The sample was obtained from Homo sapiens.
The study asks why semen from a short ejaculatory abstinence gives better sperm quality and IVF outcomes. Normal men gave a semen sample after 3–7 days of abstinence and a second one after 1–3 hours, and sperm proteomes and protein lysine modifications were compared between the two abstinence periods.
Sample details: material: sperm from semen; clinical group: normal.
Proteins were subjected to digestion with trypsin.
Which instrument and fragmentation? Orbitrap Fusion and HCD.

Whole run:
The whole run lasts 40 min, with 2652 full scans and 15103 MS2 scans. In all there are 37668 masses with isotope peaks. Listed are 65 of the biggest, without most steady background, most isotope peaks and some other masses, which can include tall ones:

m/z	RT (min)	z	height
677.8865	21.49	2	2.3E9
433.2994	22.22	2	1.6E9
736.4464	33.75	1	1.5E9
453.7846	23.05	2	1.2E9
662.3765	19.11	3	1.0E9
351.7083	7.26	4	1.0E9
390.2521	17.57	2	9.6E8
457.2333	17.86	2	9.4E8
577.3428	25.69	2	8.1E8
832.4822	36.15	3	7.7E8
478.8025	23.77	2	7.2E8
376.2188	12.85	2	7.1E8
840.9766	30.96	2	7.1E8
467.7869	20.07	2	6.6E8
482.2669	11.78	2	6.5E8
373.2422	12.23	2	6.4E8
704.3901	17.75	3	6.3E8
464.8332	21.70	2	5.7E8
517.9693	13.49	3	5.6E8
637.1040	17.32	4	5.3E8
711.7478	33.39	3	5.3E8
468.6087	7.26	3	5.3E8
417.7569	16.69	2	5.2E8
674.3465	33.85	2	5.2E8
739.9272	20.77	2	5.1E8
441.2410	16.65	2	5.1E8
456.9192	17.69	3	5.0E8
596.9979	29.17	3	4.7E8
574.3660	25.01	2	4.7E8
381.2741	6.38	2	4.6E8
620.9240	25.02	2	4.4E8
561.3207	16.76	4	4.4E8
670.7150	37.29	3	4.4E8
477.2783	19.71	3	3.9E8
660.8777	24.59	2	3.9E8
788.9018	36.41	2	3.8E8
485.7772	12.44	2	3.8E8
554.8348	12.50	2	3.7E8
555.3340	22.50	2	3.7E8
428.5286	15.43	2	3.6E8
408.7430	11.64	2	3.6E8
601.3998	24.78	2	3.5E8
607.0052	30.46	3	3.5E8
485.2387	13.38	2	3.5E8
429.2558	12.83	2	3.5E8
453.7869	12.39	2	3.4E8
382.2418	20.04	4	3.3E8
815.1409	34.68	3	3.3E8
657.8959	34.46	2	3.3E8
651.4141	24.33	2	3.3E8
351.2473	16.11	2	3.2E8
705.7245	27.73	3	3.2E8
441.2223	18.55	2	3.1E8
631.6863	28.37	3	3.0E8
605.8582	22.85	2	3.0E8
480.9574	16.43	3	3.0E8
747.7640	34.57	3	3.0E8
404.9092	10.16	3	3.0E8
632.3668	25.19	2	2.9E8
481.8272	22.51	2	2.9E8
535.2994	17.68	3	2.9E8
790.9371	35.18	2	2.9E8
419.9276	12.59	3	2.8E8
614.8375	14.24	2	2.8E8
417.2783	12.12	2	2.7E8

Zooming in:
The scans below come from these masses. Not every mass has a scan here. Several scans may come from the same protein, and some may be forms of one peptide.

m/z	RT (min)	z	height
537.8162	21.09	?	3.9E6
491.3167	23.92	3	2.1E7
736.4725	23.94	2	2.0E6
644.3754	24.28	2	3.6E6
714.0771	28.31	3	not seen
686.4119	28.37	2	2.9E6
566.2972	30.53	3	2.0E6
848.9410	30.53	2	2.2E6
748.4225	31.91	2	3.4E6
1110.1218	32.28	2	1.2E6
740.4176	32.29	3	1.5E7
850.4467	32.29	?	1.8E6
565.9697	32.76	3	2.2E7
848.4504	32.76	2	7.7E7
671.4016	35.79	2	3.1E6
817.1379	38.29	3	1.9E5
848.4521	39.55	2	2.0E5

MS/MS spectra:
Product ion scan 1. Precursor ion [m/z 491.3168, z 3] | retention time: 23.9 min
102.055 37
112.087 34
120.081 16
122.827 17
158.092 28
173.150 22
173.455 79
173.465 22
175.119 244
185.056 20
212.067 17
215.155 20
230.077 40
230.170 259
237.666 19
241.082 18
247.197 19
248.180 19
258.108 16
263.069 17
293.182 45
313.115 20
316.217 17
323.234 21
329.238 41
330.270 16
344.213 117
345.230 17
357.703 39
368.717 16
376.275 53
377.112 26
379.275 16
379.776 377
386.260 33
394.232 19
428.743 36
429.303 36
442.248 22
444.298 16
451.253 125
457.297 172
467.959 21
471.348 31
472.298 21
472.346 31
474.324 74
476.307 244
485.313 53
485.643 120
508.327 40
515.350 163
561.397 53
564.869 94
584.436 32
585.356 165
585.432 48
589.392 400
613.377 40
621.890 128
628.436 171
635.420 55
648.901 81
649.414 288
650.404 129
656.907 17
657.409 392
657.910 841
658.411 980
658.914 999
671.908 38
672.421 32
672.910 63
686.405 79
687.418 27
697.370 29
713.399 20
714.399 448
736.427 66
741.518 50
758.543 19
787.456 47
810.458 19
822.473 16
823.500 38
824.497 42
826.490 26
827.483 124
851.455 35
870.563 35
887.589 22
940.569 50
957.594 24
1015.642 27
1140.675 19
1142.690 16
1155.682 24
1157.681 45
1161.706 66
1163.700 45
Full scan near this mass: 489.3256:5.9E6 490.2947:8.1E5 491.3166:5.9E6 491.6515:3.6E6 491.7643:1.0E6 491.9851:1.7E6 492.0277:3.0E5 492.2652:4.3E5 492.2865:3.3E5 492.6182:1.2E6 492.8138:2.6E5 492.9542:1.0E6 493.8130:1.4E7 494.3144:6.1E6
Top hit: [+229.1629]-NIQELLK[+229.1629]R
Probability correct: 0.99
Annotated peaks: E immonium (102.055) | R-17 immonium (112.087) | y1-17 (158.092) | y1 (175.119) | cleaved tag (230.170) | a1 (316.217) | y3^2 (323.234) | b1 (344.213) | y4^2 (379.776) | a2 (429.303) | y5^2 (444.298) | b2 (457.297) | precursor-18^3 (485.313) | precursor-17^3 (485.643) | y6^2 (508.327) | y2-17 (515.350) | y7^2 (564.869) | internal LLK[+229.1629] (584.436) | b3 (585.356) | y3-17 (628.436) | b7^2 (649.414) | a4 (686.405) | b4-17 (697.370) | b4 (714.399) | y4-17 (741.518) | y4 (758.543) | b5-17 (810.458) | b5 (827.483) | y5-17 (870.563) | y5 (887.589) | b6 (940.569) | y6 (1015.642)

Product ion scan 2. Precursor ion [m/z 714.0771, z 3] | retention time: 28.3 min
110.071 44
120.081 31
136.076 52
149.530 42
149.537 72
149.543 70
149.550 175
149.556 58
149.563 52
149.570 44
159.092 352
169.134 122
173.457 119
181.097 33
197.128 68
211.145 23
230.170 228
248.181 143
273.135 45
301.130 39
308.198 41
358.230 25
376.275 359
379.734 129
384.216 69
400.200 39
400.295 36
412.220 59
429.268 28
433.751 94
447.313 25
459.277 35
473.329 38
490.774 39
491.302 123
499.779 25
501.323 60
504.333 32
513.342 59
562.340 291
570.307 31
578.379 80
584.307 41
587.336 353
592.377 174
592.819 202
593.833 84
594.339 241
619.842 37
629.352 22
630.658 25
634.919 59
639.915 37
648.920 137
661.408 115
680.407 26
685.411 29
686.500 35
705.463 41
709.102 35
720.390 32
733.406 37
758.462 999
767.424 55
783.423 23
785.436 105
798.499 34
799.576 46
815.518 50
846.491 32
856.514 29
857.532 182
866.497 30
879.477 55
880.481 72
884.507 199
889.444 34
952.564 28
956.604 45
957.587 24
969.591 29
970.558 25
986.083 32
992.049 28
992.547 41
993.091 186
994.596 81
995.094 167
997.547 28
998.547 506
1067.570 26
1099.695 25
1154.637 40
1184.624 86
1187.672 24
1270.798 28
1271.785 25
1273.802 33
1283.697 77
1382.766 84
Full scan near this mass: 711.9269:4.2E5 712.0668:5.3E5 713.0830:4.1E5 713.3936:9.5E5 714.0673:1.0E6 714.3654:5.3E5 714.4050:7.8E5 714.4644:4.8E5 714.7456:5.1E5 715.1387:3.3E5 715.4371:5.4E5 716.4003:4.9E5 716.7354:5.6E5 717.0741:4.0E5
Top hit: [+229.1629]-QTQPTVNWVVPVADK[+229.1629]
Probability correct: 0.99
Annotated peaks: W immonium (159.092) | internal VP-28 (169.134) | internal VP (197.128) | cleaved tag (230.170) | internal NW-28 (273.135) | internal NW (301.130) | b1 (358.230) | y1 (376.275) | y5^2 (379.734) | internal VNW (400.200) | internal PTVN (412.220) | y6^2 (429.268) | b2 (459.277) | y2 (491.302) | y3 (562.340) | b3-17 (570.307) | b3 (587.336) | y4 (661.408) | y5 (758.462) | b5-18 (767.424) | b5 (785.436) | a6 (856.514) | y6 (857.532) | b6-18 (866.497) | b6 (884.507) | y7 (956.604) | a7 (970.558) | b7 (998.547) | b8 (1184.624) | b9 (1283.697) | b10 (1382.766)

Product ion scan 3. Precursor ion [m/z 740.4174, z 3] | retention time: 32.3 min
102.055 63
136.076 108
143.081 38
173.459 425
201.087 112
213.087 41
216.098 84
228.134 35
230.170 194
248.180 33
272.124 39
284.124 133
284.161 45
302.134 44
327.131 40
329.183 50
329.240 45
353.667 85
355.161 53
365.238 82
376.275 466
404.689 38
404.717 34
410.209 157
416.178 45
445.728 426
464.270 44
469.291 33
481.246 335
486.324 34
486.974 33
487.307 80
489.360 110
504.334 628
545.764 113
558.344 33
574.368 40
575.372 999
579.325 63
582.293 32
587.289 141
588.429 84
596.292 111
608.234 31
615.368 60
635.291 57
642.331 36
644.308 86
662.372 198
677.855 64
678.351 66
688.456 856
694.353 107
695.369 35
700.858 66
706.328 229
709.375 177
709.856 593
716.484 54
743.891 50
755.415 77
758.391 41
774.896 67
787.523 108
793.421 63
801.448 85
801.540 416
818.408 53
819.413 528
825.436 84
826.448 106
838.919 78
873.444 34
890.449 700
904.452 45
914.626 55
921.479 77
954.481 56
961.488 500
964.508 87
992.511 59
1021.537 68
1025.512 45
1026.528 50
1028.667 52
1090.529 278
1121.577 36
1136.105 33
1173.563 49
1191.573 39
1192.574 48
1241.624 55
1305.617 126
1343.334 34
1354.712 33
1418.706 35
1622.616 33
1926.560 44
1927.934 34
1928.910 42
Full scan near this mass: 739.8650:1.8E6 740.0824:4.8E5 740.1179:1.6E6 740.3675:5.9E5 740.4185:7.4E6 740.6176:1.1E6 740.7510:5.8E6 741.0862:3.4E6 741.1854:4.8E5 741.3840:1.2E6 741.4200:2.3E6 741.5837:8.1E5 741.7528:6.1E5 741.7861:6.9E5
Top hit: [+229.1629]-EM[+15.9949]EALAAETNLLLAQK[+229.1629]
Probability correct: 0.99
Annotated peaks: E immonium (102.055) | internal AA (143.081) | internal EA (201.087) | internal TN (216.098) | internal NL (228.134) | cleaved tag (230.170) | internal AAE (272.124) | internal AET-18 (284.124) | internal AET (302.134) | internal TNL (329.183) | y1 (376.275) | internal AETN (416.178) | y2-18 (486.324) | y2-17 (487.307) | y2 (504.334) | y3-17 (558.344) | y3 (575.372) | b3 (635.291) | b4-64 (642.331) | y4 (688.456) | b4 (706.328) | b5-64 (755.415) | y5 (801.540) | b5 (819.413) | b6-64 (826.448) | b6 (890.449) | y6 (914.626) | b7 (961.488) | b8-64 (1026.528) | y7 (1028.667) | b8 (1090.529) | b9-18 (1173.563) | b9 (1191.573) | b9 13C (1192.574) | b10-64 (1241.624) | b10 (1305.617) | b11-64 (1354.712) | b11 (1418.706)

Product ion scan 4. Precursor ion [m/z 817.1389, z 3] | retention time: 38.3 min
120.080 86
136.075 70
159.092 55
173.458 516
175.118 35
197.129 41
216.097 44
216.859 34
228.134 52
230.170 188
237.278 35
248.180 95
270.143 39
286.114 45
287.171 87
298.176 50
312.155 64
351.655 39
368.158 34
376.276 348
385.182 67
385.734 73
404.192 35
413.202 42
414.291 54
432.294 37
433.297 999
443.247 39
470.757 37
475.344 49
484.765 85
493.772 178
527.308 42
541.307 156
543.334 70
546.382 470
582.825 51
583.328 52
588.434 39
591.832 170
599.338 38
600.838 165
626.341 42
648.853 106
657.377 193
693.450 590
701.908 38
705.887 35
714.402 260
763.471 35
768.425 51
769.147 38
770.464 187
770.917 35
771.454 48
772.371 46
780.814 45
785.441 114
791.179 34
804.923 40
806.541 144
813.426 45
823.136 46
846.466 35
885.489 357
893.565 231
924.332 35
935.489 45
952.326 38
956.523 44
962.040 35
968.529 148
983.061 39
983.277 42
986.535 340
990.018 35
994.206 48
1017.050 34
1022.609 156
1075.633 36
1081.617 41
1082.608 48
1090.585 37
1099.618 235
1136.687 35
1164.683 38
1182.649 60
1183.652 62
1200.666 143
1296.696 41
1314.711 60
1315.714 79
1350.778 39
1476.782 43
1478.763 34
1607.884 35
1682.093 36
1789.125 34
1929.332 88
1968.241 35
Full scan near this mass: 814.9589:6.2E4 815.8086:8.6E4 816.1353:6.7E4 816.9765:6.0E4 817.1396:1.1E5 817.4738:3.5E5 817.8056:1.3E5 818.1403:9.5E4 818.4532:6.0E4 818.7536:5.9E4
Top hit: [+229.1629]-AIENIDTLTNLESLFLGK[+229.1629]
Probability correct: 0.99
Annotated peaks: F immonium (120.080) | internal TN (216.097) | internal NI (228.134) | cleaved tag (230.170) | y1 (376.276) | b2 (414.291) | y2 (433.297) | internal IDTL (443.247) | b3 (543.334) | y3 (546.382) | b4 (657.377) | y4 (693.450) | b5 (770.464) | y5 (806.541) | b6 (885.489) | y6 (893.565) | b7-18 (968.529) | b7 (986.535) | y7 (1022.609) | b8-18 (1081.617) | b8 (1099.618) | b9-18 (1182.649) | b9-18 13C (1183.652) | b9 (1200.666) | b10-18 (1296.696) | b10 (1314.711) | b10 13C (1315.714) | y10 (1350.778)

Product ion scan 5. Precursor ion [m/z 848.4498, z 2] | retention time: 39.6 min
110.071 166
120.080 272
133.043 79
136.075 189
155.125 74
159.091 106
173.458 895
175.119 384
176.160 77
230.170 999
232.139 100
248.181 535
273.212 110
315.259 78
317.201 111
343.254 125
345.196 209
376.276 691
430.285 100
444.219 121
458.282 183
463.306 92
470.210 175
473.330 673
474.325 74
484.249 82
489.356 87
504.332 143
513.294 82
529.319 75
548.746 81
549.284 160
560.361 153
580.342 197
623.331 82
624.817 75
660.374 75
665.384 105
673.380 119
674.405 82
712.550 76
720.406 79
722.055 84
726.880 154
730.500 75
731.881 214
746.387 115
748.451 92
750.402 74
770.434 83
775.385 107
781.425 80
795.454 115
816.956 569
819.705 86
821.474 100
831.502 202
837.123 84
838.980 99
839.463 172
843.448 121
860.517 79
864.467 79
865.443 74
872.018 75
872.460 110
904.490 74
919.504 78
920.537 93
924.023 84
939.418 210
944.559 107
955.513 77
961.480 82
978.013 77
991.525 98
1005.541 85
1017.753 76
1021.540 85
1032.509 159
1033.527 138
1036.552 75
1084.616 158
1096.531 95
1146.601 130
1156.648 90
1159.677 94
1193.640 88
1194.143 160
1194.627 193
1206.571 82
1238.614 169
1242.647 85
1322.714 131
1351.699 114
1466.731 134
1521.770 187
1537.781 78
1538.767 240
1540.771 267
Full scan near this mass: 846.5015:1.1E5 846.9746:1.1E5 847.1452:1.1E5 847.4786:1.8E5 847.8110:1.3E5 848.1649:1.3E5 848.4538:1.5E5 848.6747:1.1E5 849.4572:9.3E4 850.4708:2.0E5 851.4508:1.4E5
Top hit: [+229.1629]-DIAAMTNSLFIDR
Probability correct: 0.90
Annotated peaks: F immonium (120.080) | y1 (175.119) | cleaved tag (230.170) | a1 (317.201) | b1 (345.196) | a2 (430.285) | b2 (458.282) | b3 (529.319) | y6 (750.402) | y7 (864.467) | b8 (1033.527) | y9 (1096.531) | b9 (1146.601) | y11 (1238.614) | y12 (1351.699) | b12 (1521.770)

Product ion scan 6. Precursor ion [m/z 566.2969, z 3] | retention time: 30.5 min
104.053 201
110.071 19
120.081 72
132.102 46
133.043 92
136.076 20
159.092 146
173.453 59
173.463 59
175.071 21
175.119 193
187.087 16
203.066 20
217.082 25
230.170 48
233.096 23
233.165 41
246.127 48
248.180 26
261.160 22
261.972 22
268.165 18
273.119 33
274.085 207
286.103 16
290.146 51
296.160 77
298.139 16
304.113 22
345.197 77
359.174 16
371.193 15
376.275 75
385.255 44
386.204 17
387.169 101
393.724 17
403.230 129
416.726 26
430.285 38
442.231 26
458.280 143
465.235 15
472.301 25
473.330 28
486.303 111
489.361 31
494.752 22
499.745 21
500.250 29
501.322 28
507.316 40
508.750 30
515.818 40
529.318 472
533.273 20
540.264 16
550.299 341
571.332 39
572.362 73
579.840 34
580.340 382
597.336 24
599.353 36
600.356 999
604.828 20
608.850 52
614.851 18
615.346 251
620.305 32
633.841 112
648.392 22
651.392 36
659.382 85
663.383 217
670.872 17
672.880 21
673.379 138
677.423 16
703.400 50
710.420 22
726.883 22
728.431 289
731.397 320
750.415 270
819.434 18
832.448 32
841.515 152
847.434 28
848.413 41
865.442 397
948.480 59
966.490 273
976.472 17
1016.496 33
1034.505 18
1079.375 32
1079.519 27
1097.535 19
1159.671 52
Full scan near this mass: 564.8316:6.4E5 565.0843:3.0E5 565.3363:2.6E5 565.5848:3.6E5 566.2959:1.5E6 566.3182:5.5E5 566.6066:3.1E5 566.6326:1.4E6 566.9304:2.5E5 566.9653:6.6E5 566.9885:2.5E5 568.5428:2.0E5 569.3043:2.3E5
Relative to scan 5, the neutral mass is about 0.98 Da heavier. Recurring here: scan 5's b1, b2, b3, y1 and y6. Moved by the same mass: that scan's b8 to 1034.505, y7 to 865.442, y9 to 1097.535.
Top hit: [+229.1629]-DIAAMTN[+0.9840]SLFIDR
Probability correct: 0.99
Annotated peaks: M immonium (104.053) | F immonium (120.081) | internal N[+0.9840]S-28 (175.071) | y1 (175.119) | internal N[+0.9840]S (203.066) | internal TN[+0.9840] (217.082) | cleaved tag (230.170) | internal MT (233.096) | internal LF-28 (233.165) | internal LF (261.160) | y2-17 (273.119) | internal TN[+0.9840]S-18 (286.103) | y2 (290.146) | internal TN[+0.9840]S (304.113) | b1 (345.197) | y3-17 (386.204) | y3 (403.230) | a2 (430.285) | b2 (458.280) | a3 (501.322) | b3 (529.318) | y4-17 (533.273) | y9-18^2 (540.264) | y4 (550.299) | a4 (572.362) | b4 (600.356) | y11^2 (620.305) | y5 (663.383) | a5 (703.400) | b5 (731.397) | y6 (750.415) | b6 (832.448) | y7-18 (847.434) | y7-17 (848.413) | y7 (865.442) | y8-18 (948.480) | y8 (966.490) | b8-18 (1016.496) | b8 (1034.505) | y9-18 (1079.519) | y9 (1097.535)

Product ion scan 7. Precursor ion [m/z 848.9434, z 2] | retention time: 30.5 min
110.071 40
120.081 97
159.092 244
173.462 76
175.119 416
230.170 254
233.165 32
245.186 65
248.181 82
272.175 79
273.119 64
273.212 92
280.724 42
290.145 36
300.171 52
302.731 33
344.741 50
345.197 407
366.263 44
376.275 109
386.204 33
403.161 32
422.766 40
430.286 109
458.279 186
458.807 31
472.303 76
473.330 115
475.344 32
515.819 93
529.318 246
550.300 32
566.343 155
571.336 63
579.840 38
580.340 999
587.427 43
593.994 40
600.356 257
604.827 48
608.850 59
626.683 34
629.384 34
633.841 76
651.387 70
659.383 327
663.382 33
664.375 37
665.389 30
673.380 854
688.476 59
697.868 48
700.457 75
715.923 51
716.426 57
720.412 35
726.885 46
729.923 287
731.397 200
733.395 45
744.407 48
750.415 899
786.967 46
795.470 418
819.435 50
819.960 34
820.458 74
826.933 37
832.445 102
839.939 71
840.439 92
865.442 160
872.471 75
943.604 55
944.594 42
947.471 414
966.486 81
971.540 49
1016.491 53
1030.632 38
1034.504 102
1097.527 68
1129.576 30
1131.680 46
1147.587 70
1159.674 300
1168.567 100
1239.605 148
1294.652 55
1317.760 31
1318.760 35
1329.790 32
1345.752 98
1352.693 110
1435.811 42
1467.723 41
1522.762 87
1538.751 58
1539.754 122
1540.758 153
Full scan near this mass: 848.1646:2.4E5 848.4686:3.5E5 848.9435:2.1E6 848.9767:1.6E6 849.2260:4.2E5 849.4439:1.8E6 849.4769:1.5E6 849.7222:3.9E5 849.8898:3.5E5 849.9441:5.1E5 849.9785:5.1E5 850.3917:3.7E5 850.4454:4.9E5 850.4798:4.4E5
Same neutral mass as scan 6, in a different charge state and at about the same time. The peaks in common include that scan's y1, y2, y4, y5, y6, y7, y8 and y9.
Top hit: [+229.1629]-DIAAMTN[+0.9840]SLFIDR
Probability correct: 0.99
Annotated peaks: F immonium (120.081) | y1 (175.119) | cleaved tag (230.170) | y2-17 (273.119) | y2 (290.145) | b1 (345.197) | y3-17 (386.204) | a2 (430.286) | b2 (458.279) | b3 (529.318) | y4 (550.300) | b4 (600.356) | y5 (663.382) | b5 (731.397) | y6-17 (733.395) | y6 (750.415) | b6 (832.445) | precursor-18^2 (839.939) | precursor-18^2 13C (840.439) | y7 (865.442) | b7 (947.471) | y8 (966.486) | b8-18 (1016.491) | b8 (1034.504) | y9 (1097.527) | b9-18 (1129.576) | b9 (1147.587) | y10 (1168.567) | y11 (1239.605) | b10 (1294.652) | y12 (1352.693) | b12 (1522.762)

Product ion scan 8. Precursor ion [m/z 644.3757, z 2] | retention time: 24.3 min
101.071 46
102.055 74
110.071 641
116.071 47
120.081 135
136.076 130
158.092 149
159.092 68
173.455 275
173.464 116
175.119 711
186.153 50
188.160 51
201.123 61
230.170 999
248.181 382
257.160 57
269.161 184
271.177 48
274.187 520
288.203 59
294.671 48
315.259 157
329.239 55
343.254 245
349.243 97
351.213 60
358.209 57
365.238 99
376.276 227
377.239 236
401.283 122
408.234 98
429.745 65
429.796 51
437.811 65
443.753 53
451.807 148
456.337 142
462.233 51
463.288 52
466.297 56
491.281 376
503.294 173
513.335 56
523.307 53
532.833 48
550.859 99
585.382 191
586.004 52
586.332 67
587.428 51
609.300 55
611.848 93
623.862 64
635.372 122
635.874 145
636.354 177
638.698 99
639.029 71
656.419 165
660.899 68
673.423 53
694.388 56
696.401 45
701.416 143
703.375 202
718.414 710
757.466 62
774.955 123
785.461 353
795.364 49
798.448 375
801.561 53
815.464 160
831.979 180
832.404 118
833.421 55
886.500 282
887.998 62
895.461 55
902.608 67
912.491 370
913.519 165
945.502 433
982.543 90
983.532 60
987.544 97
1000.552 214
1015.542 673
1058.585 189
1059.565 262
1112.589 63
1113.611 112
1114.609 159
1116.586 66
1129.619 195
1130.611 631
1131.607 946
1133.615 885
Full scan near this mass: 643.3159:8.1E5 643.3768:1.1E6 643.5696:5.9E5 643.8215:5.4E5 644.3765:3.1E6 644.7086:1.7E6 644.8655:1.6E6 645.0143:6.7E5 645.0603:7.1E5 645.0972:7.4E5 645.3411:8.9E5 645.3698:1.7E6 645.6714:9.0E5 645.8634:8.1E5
Top hit: [+229.1629]-LLEAEQSLR
Probability correct: 0.99
Annotated peaks: Q immonium (101.071) | E immonium (102.055) | y1-17 (158.092) | y1 (175.119) | cleaved tag (230.170) | y2-17 (271.177) | y2 (288.203) | a1 (315.259) | b1 (343.254) | y3-17 (358.209) | b2 (456.337) | y4 (503.294) | b3 (585.382) | precursor-18^2 (635.372) | precursor-18^2 13C (635.874) | b4 (656.419) | y6 (703.375) | a5 (757.466) | b5 (785.461) | b6 (913.519) | y8 (945.502) | b7-18 (982.543) | b7-17 (983.532) | b7 (1000.552)

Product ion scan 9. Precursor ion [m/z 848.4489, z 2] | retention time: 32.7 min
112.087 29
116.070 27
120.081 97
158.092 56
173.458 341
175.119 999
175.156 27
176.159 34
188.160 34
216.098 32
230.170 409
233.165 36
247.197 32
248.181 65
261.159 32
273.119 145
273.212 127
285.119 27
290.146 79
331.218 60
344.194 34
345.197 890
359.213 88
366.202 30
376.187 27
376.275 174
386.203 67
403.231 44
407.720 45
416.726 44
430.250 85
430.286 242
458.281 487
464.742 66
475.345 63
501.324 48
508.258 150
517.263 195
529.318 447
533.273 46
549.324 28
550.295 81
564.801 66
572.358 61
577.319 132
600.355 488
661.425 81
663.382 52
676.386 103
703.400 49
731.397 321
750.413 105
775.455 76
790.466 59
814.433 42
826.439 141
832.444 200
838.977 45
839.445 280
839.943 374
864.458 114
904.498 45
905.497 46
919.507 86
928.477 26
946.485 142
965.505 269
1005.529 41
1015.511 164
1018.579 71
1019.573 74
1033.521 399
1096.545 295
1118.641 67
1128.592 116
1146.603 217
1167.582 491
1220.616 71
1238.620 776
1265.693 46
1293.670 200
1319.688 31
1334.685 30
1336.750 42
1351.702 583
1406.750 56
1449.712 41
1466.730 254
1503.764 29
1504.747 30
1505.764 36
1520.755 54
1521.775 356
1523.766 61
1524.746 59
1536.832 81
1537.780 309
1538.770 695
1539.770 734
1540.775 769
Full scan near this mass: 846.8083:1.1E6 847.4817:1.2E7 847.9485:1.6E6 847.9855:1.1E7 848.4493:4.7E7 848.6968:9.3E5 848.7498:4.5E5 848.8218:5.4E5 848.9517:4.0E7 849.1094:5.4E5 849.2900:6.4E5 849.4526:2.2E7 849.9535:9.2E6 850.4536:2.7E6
Same precursor as scan 5, but 7 min earlier. The peaks in common include scan 5's b9, b12, y1, y6, y7, y9, y11 and y12.
Top hit: [+229.1629]-DIAAMTNSLFIDR
Probability correct: 0.99
Annotated peaks: R-17 immonium (112.087) | F immonium (120.081) | y1-17 (158.092) | y1 (175.119) | internal TN (216.098) | cleaved tag (230.170) | internal LF-28 (233.165) | internal LF (261.159) | y2-17 (273.119) | y2 (290.146) | b1 (345.197) | internal FID (376.187) | y3-17 (386.203) | y3 (403.231) | a2 (430.286) | b2 (458.281) | a3 (501.324) | b3 (529.318) | y4-17 (533.273) | y4 (550.295) | a4 (572.358) | b4 (600.355) | y5 (663.382) | a5 (703.400) | b5 (731.397) | y6 (750.413) | b6-18 (814.433) | b6 (832.444) | precursor-18^2 (839.445) | precursor-17^2 (839.943) | y7 (864.458) | b7-18 (928.477) | b7 (946.485) | y8 (965.505) | a8 (1005.529) | b8-18 (1015.511) | b8 (1033.521) | y9 (1096.545) | b9-18 (1128.592) | b9 (1146.603) | y10 (1167.582) | y11-18 (1220.616) | y11 (1238.620) | b10 (1293.670) | y12-17 (1334.685) | y12 (1351.702) | b11 (1406.750) | b12-18 (1503.764) | b12-17 (1504.747) | b12 (1521.775)
Probably mixed in: [+229.1629]-EAFVVEEWVK[+229.1629] (2+), giving y1 (376.275) | b2 (430.250) | y2 (475.345) | b3 (577.319) | y3 (661.425) | b4 (676.386) | b5 (775.455) | y4 (790.466) | b6 (904.498) | y5 (919.507) | y6 (1018.579)

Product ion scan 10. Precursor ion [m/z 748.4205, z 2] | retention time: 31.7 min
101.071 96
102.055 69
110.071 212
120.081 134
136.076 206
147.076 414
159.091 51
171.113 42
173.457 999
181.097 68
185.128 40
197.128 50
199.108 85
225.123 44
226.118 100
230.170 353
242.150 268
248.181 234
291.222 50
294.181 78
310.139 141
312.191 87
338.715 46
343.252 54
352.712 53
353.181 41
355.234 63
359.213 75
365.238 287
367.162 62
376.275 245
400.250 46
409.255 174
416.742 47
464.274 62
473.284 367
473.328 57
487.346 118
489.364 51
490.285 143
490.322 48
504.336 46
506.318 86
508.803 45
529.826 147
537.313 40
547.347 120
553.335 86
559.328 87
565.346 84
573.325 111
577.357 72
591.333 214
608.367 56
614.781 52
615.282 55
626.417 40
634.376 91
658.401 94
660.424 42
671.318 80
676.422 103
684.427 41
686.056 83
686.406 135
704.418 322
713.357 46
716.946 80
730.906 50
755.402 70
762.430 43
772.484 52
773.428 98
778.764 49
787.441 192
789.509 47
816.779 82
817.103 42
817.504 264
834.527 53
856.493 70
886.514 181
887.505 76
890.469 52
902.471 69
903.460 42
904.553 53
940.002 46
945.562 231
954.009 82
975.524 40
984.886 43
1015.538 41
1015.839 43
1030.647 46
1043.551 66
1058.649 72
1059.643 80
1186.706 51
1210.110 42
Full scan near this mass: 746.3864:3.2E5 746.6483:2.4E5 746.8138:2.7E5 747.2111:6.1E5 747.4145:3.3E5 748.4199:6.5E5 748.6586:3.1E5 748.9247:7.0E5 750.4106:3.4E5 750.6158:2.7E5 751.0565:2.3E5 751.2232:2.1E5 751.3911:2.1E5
Top hit: [+229.1629]-YPTILQLAGYQ
Probability correct: 0.99
Annotated peaks: Q immonium (101.071) | Y immonium (136.076) | y1 (147.076) | cleaved tag (230.170) | internal LAG (242.150) | internal PTI-18 (294.181) | y2 (310.139) | internal PTI (312.191) | internal ILQ (355.234) | a1 (365.238) | y3 (367.162) | b2 (490.285) | internal PTILQ (553.335) | b3-18 (573.325) | b3 (591.333) | a4 (676.422) | b4-18 (686.406) | b4 (704.418) | a5 (789.509) | b5 (817.504) | b6 (945.562) | a7 (1030.647) | b7 (1058.649) | b7 13C (1059.643) | b9 (1186.706)

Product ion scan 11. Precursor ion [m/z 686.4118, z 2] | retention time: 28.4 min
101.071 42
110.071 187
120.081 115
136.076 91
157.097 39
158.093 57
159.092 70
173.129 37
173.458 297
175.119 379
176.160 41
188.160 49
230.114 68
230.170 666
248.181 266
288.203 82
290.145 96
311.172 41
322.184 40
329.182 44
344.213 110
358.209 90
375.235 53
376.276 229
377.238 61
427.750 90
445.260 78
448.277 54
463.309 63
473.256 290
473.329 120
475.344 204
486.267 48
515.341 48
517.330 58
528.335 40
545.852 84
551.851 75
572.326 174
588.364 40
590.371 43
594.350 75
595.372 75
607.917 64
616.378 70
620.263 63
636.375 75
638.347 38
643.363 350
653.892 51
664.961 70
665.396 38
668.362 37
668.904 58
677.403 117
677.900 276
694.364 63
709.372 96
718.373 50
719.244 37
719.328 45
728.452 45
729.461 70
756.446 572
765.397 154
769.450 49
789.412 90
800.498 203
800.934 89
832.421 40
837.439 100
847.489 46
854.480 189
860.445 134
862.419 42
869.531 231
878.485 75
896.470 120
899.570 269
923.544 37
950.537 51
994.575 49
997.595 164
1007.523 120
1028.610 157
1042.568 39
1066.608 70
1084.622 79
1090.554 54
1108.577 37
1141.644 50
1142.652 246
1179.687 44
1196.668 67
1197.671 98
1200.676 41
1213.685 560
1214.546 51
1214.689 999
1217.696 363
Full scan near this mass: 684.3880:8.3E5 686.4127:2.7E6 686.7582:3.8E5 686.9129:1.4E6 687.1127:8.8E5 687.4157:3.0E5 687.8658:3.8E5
Top hit: [+229.1629]-NEVAILQSLR
Probability correct: 0.99
Annotated peaks: Q immonium (101.071) | y1-17 (158.093) | y1 (175.119) | cleaved tag (230.170) | y2 (288.203) | internal LQS-18 (311.172) | internal LQS (329.182) | b1 (344.213) | y3-17 (358.209) | y3 (375.235) | a2 (445.260) | b2 (473.256) | y4-17 (486.267) | b3 (572.326) | y5 (616.378) | b4 (643.363) | precursor-18^2 (677.403) | precursor-17^2 (677.900) | a5 (728.452) | y6 (729.461) | b5 (756.446) | y7 (800.498) | b6 (869.531) | y8 (899.570) | b7 (997.595) | y9 (1028.610) | b8-18 (1066.608) | b8 (1084.622) | b9-18 (1179.687)

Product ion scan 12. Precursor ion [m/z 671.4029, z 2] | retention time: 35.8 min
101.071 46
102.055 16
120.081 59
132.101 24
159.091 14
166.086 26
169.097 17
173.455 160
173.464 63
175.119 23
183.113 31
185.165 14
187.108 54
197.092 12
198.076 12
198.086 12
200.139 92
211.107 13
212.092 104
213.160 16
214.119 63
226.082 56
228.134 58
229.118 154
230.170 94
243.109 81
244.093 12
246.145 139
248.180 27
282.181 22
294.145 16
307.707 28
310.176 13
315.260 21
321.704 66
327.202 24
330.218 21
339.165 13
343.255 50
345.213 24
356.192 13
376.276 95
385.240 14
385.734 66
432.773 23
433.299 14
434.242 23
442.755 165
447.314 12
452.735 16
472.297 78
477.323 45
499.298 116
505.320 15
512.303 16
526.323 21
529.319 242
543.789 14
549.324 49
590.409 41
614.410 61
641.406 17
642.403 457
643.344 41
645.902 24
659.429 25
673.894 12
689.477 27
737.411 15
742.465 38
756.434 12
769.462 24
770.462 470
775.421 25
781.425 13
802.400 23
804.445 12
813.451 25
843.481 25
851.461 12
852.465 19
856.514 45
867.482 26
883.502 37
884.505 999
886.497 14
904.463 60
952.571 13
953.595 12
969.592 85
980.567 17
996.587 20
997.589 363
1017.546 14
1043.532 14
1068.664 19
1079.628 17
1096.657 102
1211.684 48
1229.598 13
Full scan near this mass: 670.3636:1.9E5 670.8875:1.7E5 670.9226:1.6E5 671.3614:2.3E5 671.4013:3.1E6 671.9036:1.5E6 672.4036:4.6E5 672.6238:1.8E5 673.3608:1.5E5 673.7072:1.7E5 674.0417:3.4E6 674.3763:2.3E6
Top hit: [+229.1629]-IEGLQNLVNL
Probability correct: 0.99
Annotated peaks: Q immonium (101.071) | E immonium (102.055) | y1 (132.101) | internal LV-28 (185.165) | internal LV (213.160) | internal VN (214.119) | y2-18 (228.134) | y2-17 (229.118) | cleaved tag (230.170) | internal QN (243.109) | y2 (246.145) | a1 (315.260) | y3-18 (327.202) | b1 (343.255) | y3 (345.213) | internal LQN (356.192) | b2 (472.297) | b3 (529.319) | a4 (614.410) | b4 (642.403) | a5 (742.465) | b5 (770.462) | a6 (856.514) | b6-17 (867.482) | b6 (884.505) | a7 (969.592) | b7-17 (980.567) | b7 (997.589) | a8 (1068.664) | b8-17 (1079.628) | b8 (1096.657)

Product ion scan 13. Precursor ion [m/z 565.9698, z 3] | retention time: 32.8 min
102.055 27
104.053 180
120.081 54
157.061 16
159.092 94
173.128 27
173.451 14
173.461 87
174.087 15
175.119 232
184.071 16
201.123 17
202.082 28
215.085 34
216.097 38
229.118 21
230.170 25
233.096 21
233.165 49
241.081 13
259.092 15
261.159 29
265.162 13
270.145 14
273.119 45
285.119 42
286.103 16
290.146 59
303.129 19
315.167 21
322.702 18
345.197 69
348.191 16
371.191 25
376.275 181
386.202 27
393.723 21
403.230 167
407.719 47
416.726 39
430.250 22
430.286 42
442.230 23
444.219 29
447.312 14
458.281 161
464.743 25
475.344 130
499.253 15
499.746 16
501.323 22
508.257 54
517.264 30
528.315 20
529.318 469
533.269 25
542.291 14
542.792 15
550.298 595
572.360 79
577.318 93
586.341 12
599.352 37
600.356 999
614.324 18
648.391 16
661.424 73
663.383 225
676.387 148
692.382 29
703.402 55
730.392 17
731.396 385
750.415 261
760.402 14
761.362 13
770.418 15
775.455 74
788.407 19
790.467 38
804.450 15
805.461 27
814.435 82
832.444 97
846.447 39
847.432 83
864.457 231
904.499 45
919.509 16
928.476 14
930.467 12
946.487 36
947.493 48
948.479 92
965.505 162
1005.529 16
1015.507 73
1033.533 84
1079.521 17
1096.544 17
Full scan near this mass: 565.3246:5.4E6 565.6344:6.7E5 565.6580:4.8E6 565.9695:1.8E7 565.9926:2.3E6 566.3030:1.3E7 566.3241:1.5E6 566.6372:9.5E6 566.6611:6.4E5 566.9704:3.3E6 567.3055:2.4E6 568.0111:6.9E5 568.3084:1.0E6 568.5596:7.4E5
Same neutral mass as scan 5, at another charge, but 7 min earlier. Shared peaks include that scan's b1, b2, b3, y1, y6, y7 and y9.
Top hit: [+229.1629]-DIAAMTNSLFIDR
Probability correct: 0.99
Annotated peaks: M immonium (104.053) | F immonium (120.081) | internal SL-28 (173.128) | internal NS-28 (174.087) | y1 (175.119) | internal NS-18 (184.071) | internal SL (201.123) | internal NS (202.082) | internal MT-18 (215.085) | internal TN (216.097) | internal ID (229.118) | cleaved tag (230.170) | internal MT (233.096) | internal LF-28 (233.165) | internal LF (261.159) | y2-17 (273.119) | internal TNS-18 (285.119) | y2 (290.146) | internal TNS (303.129) | internal NSL (315.167) | b1 (345.197) | internal SLF (348.191) | y3-17 (386.202) | y3 (403.230) | a2 (430.286) | b2 (458.281) | a3 (501.323) | b3 (529.318) | y4-17 (533.269) | y4 (550.298) | a4 (572.360) | b4 (600.356) | y5 (663.383) | a5 (703.402) | b5 (731.396) | y6 (750.415) | a6 (804.450) | b6-18 (814.435) | b6 (832.444) | y7-18 (846.447) | y7-17 (847.432) | y7 (864.457) | b7-18 (928.476) | b7 (946.487) | y8-18 (947.493) | y8-17 (948.479) | y8 (965.505) | b8-18 (1015.507) | y9-17 (1079.521) | y9 (1096.544)
Probably mixed in: [+229.1629]-EAFVVEEWVK[+229.1629] (3+), giving y1 (376.275) | b2 (430.250) | y2 (475.344) | b3 (577.318) | y3 (661.424) | b4 (676.387) | b5 (775.455) | y4 (790.467) | b6 (904.499) | y5 (919.509)

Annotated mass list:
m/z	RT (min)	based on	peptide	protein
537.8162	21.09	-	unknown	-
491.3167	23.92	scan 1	[+229.1629]-NIQELLK[+229.1629]R	TEKT4
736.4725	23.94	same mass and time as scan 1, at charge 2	[+229.1629]-NIQELLK[+229.1629]R	TEKT4
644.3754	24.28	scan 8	[+229.1629]-LLEAEQSLR	TEKT4
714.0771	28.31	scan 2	[+229.1629]-QTQPTVNWVVPVADK[+229.1629]	EPS15L1
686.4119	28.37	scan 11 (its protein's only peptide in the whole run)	[+229.1629]-NEVAILQSLR	PRKD2 (rests on one peptide)
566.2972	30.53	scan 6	[+229.1629]-DIAAMTN[+0.9840]SLFIDR	TEKT4
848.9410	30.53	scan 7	[+229.1629]-DIAAMTN[+0.9840]SLFIDR	TEKT4
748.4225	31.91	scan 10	[+229.1629]-YPTILQLAGYQ	TEKT4 (or a close relative)
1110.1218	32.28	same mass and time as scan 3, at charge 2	[+229.1629]-EM[+15.9949]EALAAETNLLLAQK[+229.1629]	TEKT4
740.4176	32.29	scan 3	[+229.1629]-EM[+15.9949]EALAAETNLLLAQK[+229.1629]	TEKT4
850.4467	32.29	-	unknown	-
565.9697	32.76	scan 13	[+229.1629]-DIAAMTNSLFIDR	TEKT4
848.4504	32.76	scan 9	[+229.1629]-DIAAMTNSLFIDR	TEKT4
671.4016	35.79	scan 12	[+229.1629]-IEGLQNLVNL	PPP1R7
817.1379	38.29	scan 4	[+229.1629]-AIENIDTLTNLESLFLGK[+229.1629]	PPP1R7
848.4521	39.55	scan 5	[+229.1629]-DIAAMTNSLFIDR	TEKT4

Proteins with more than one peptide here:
- Scans 1, 3, 5, 6, 7, 8, 9, 10 and 13: 5 peptides of Tektin-4 (TEKT4, Q8WW24). These scans cover residues 108-123, 173-180, 383-391, 403-415 and 425-435 of its 435 residues. 1 of the peptides could also come from a close relative.
- Scans 4 and 12: 2 peptides of Protein phosphatase 1 regulatory subunit 7 (PPP1R7, Q15435). These scans cover residues 200-217 and 245-254 of its 360 residues.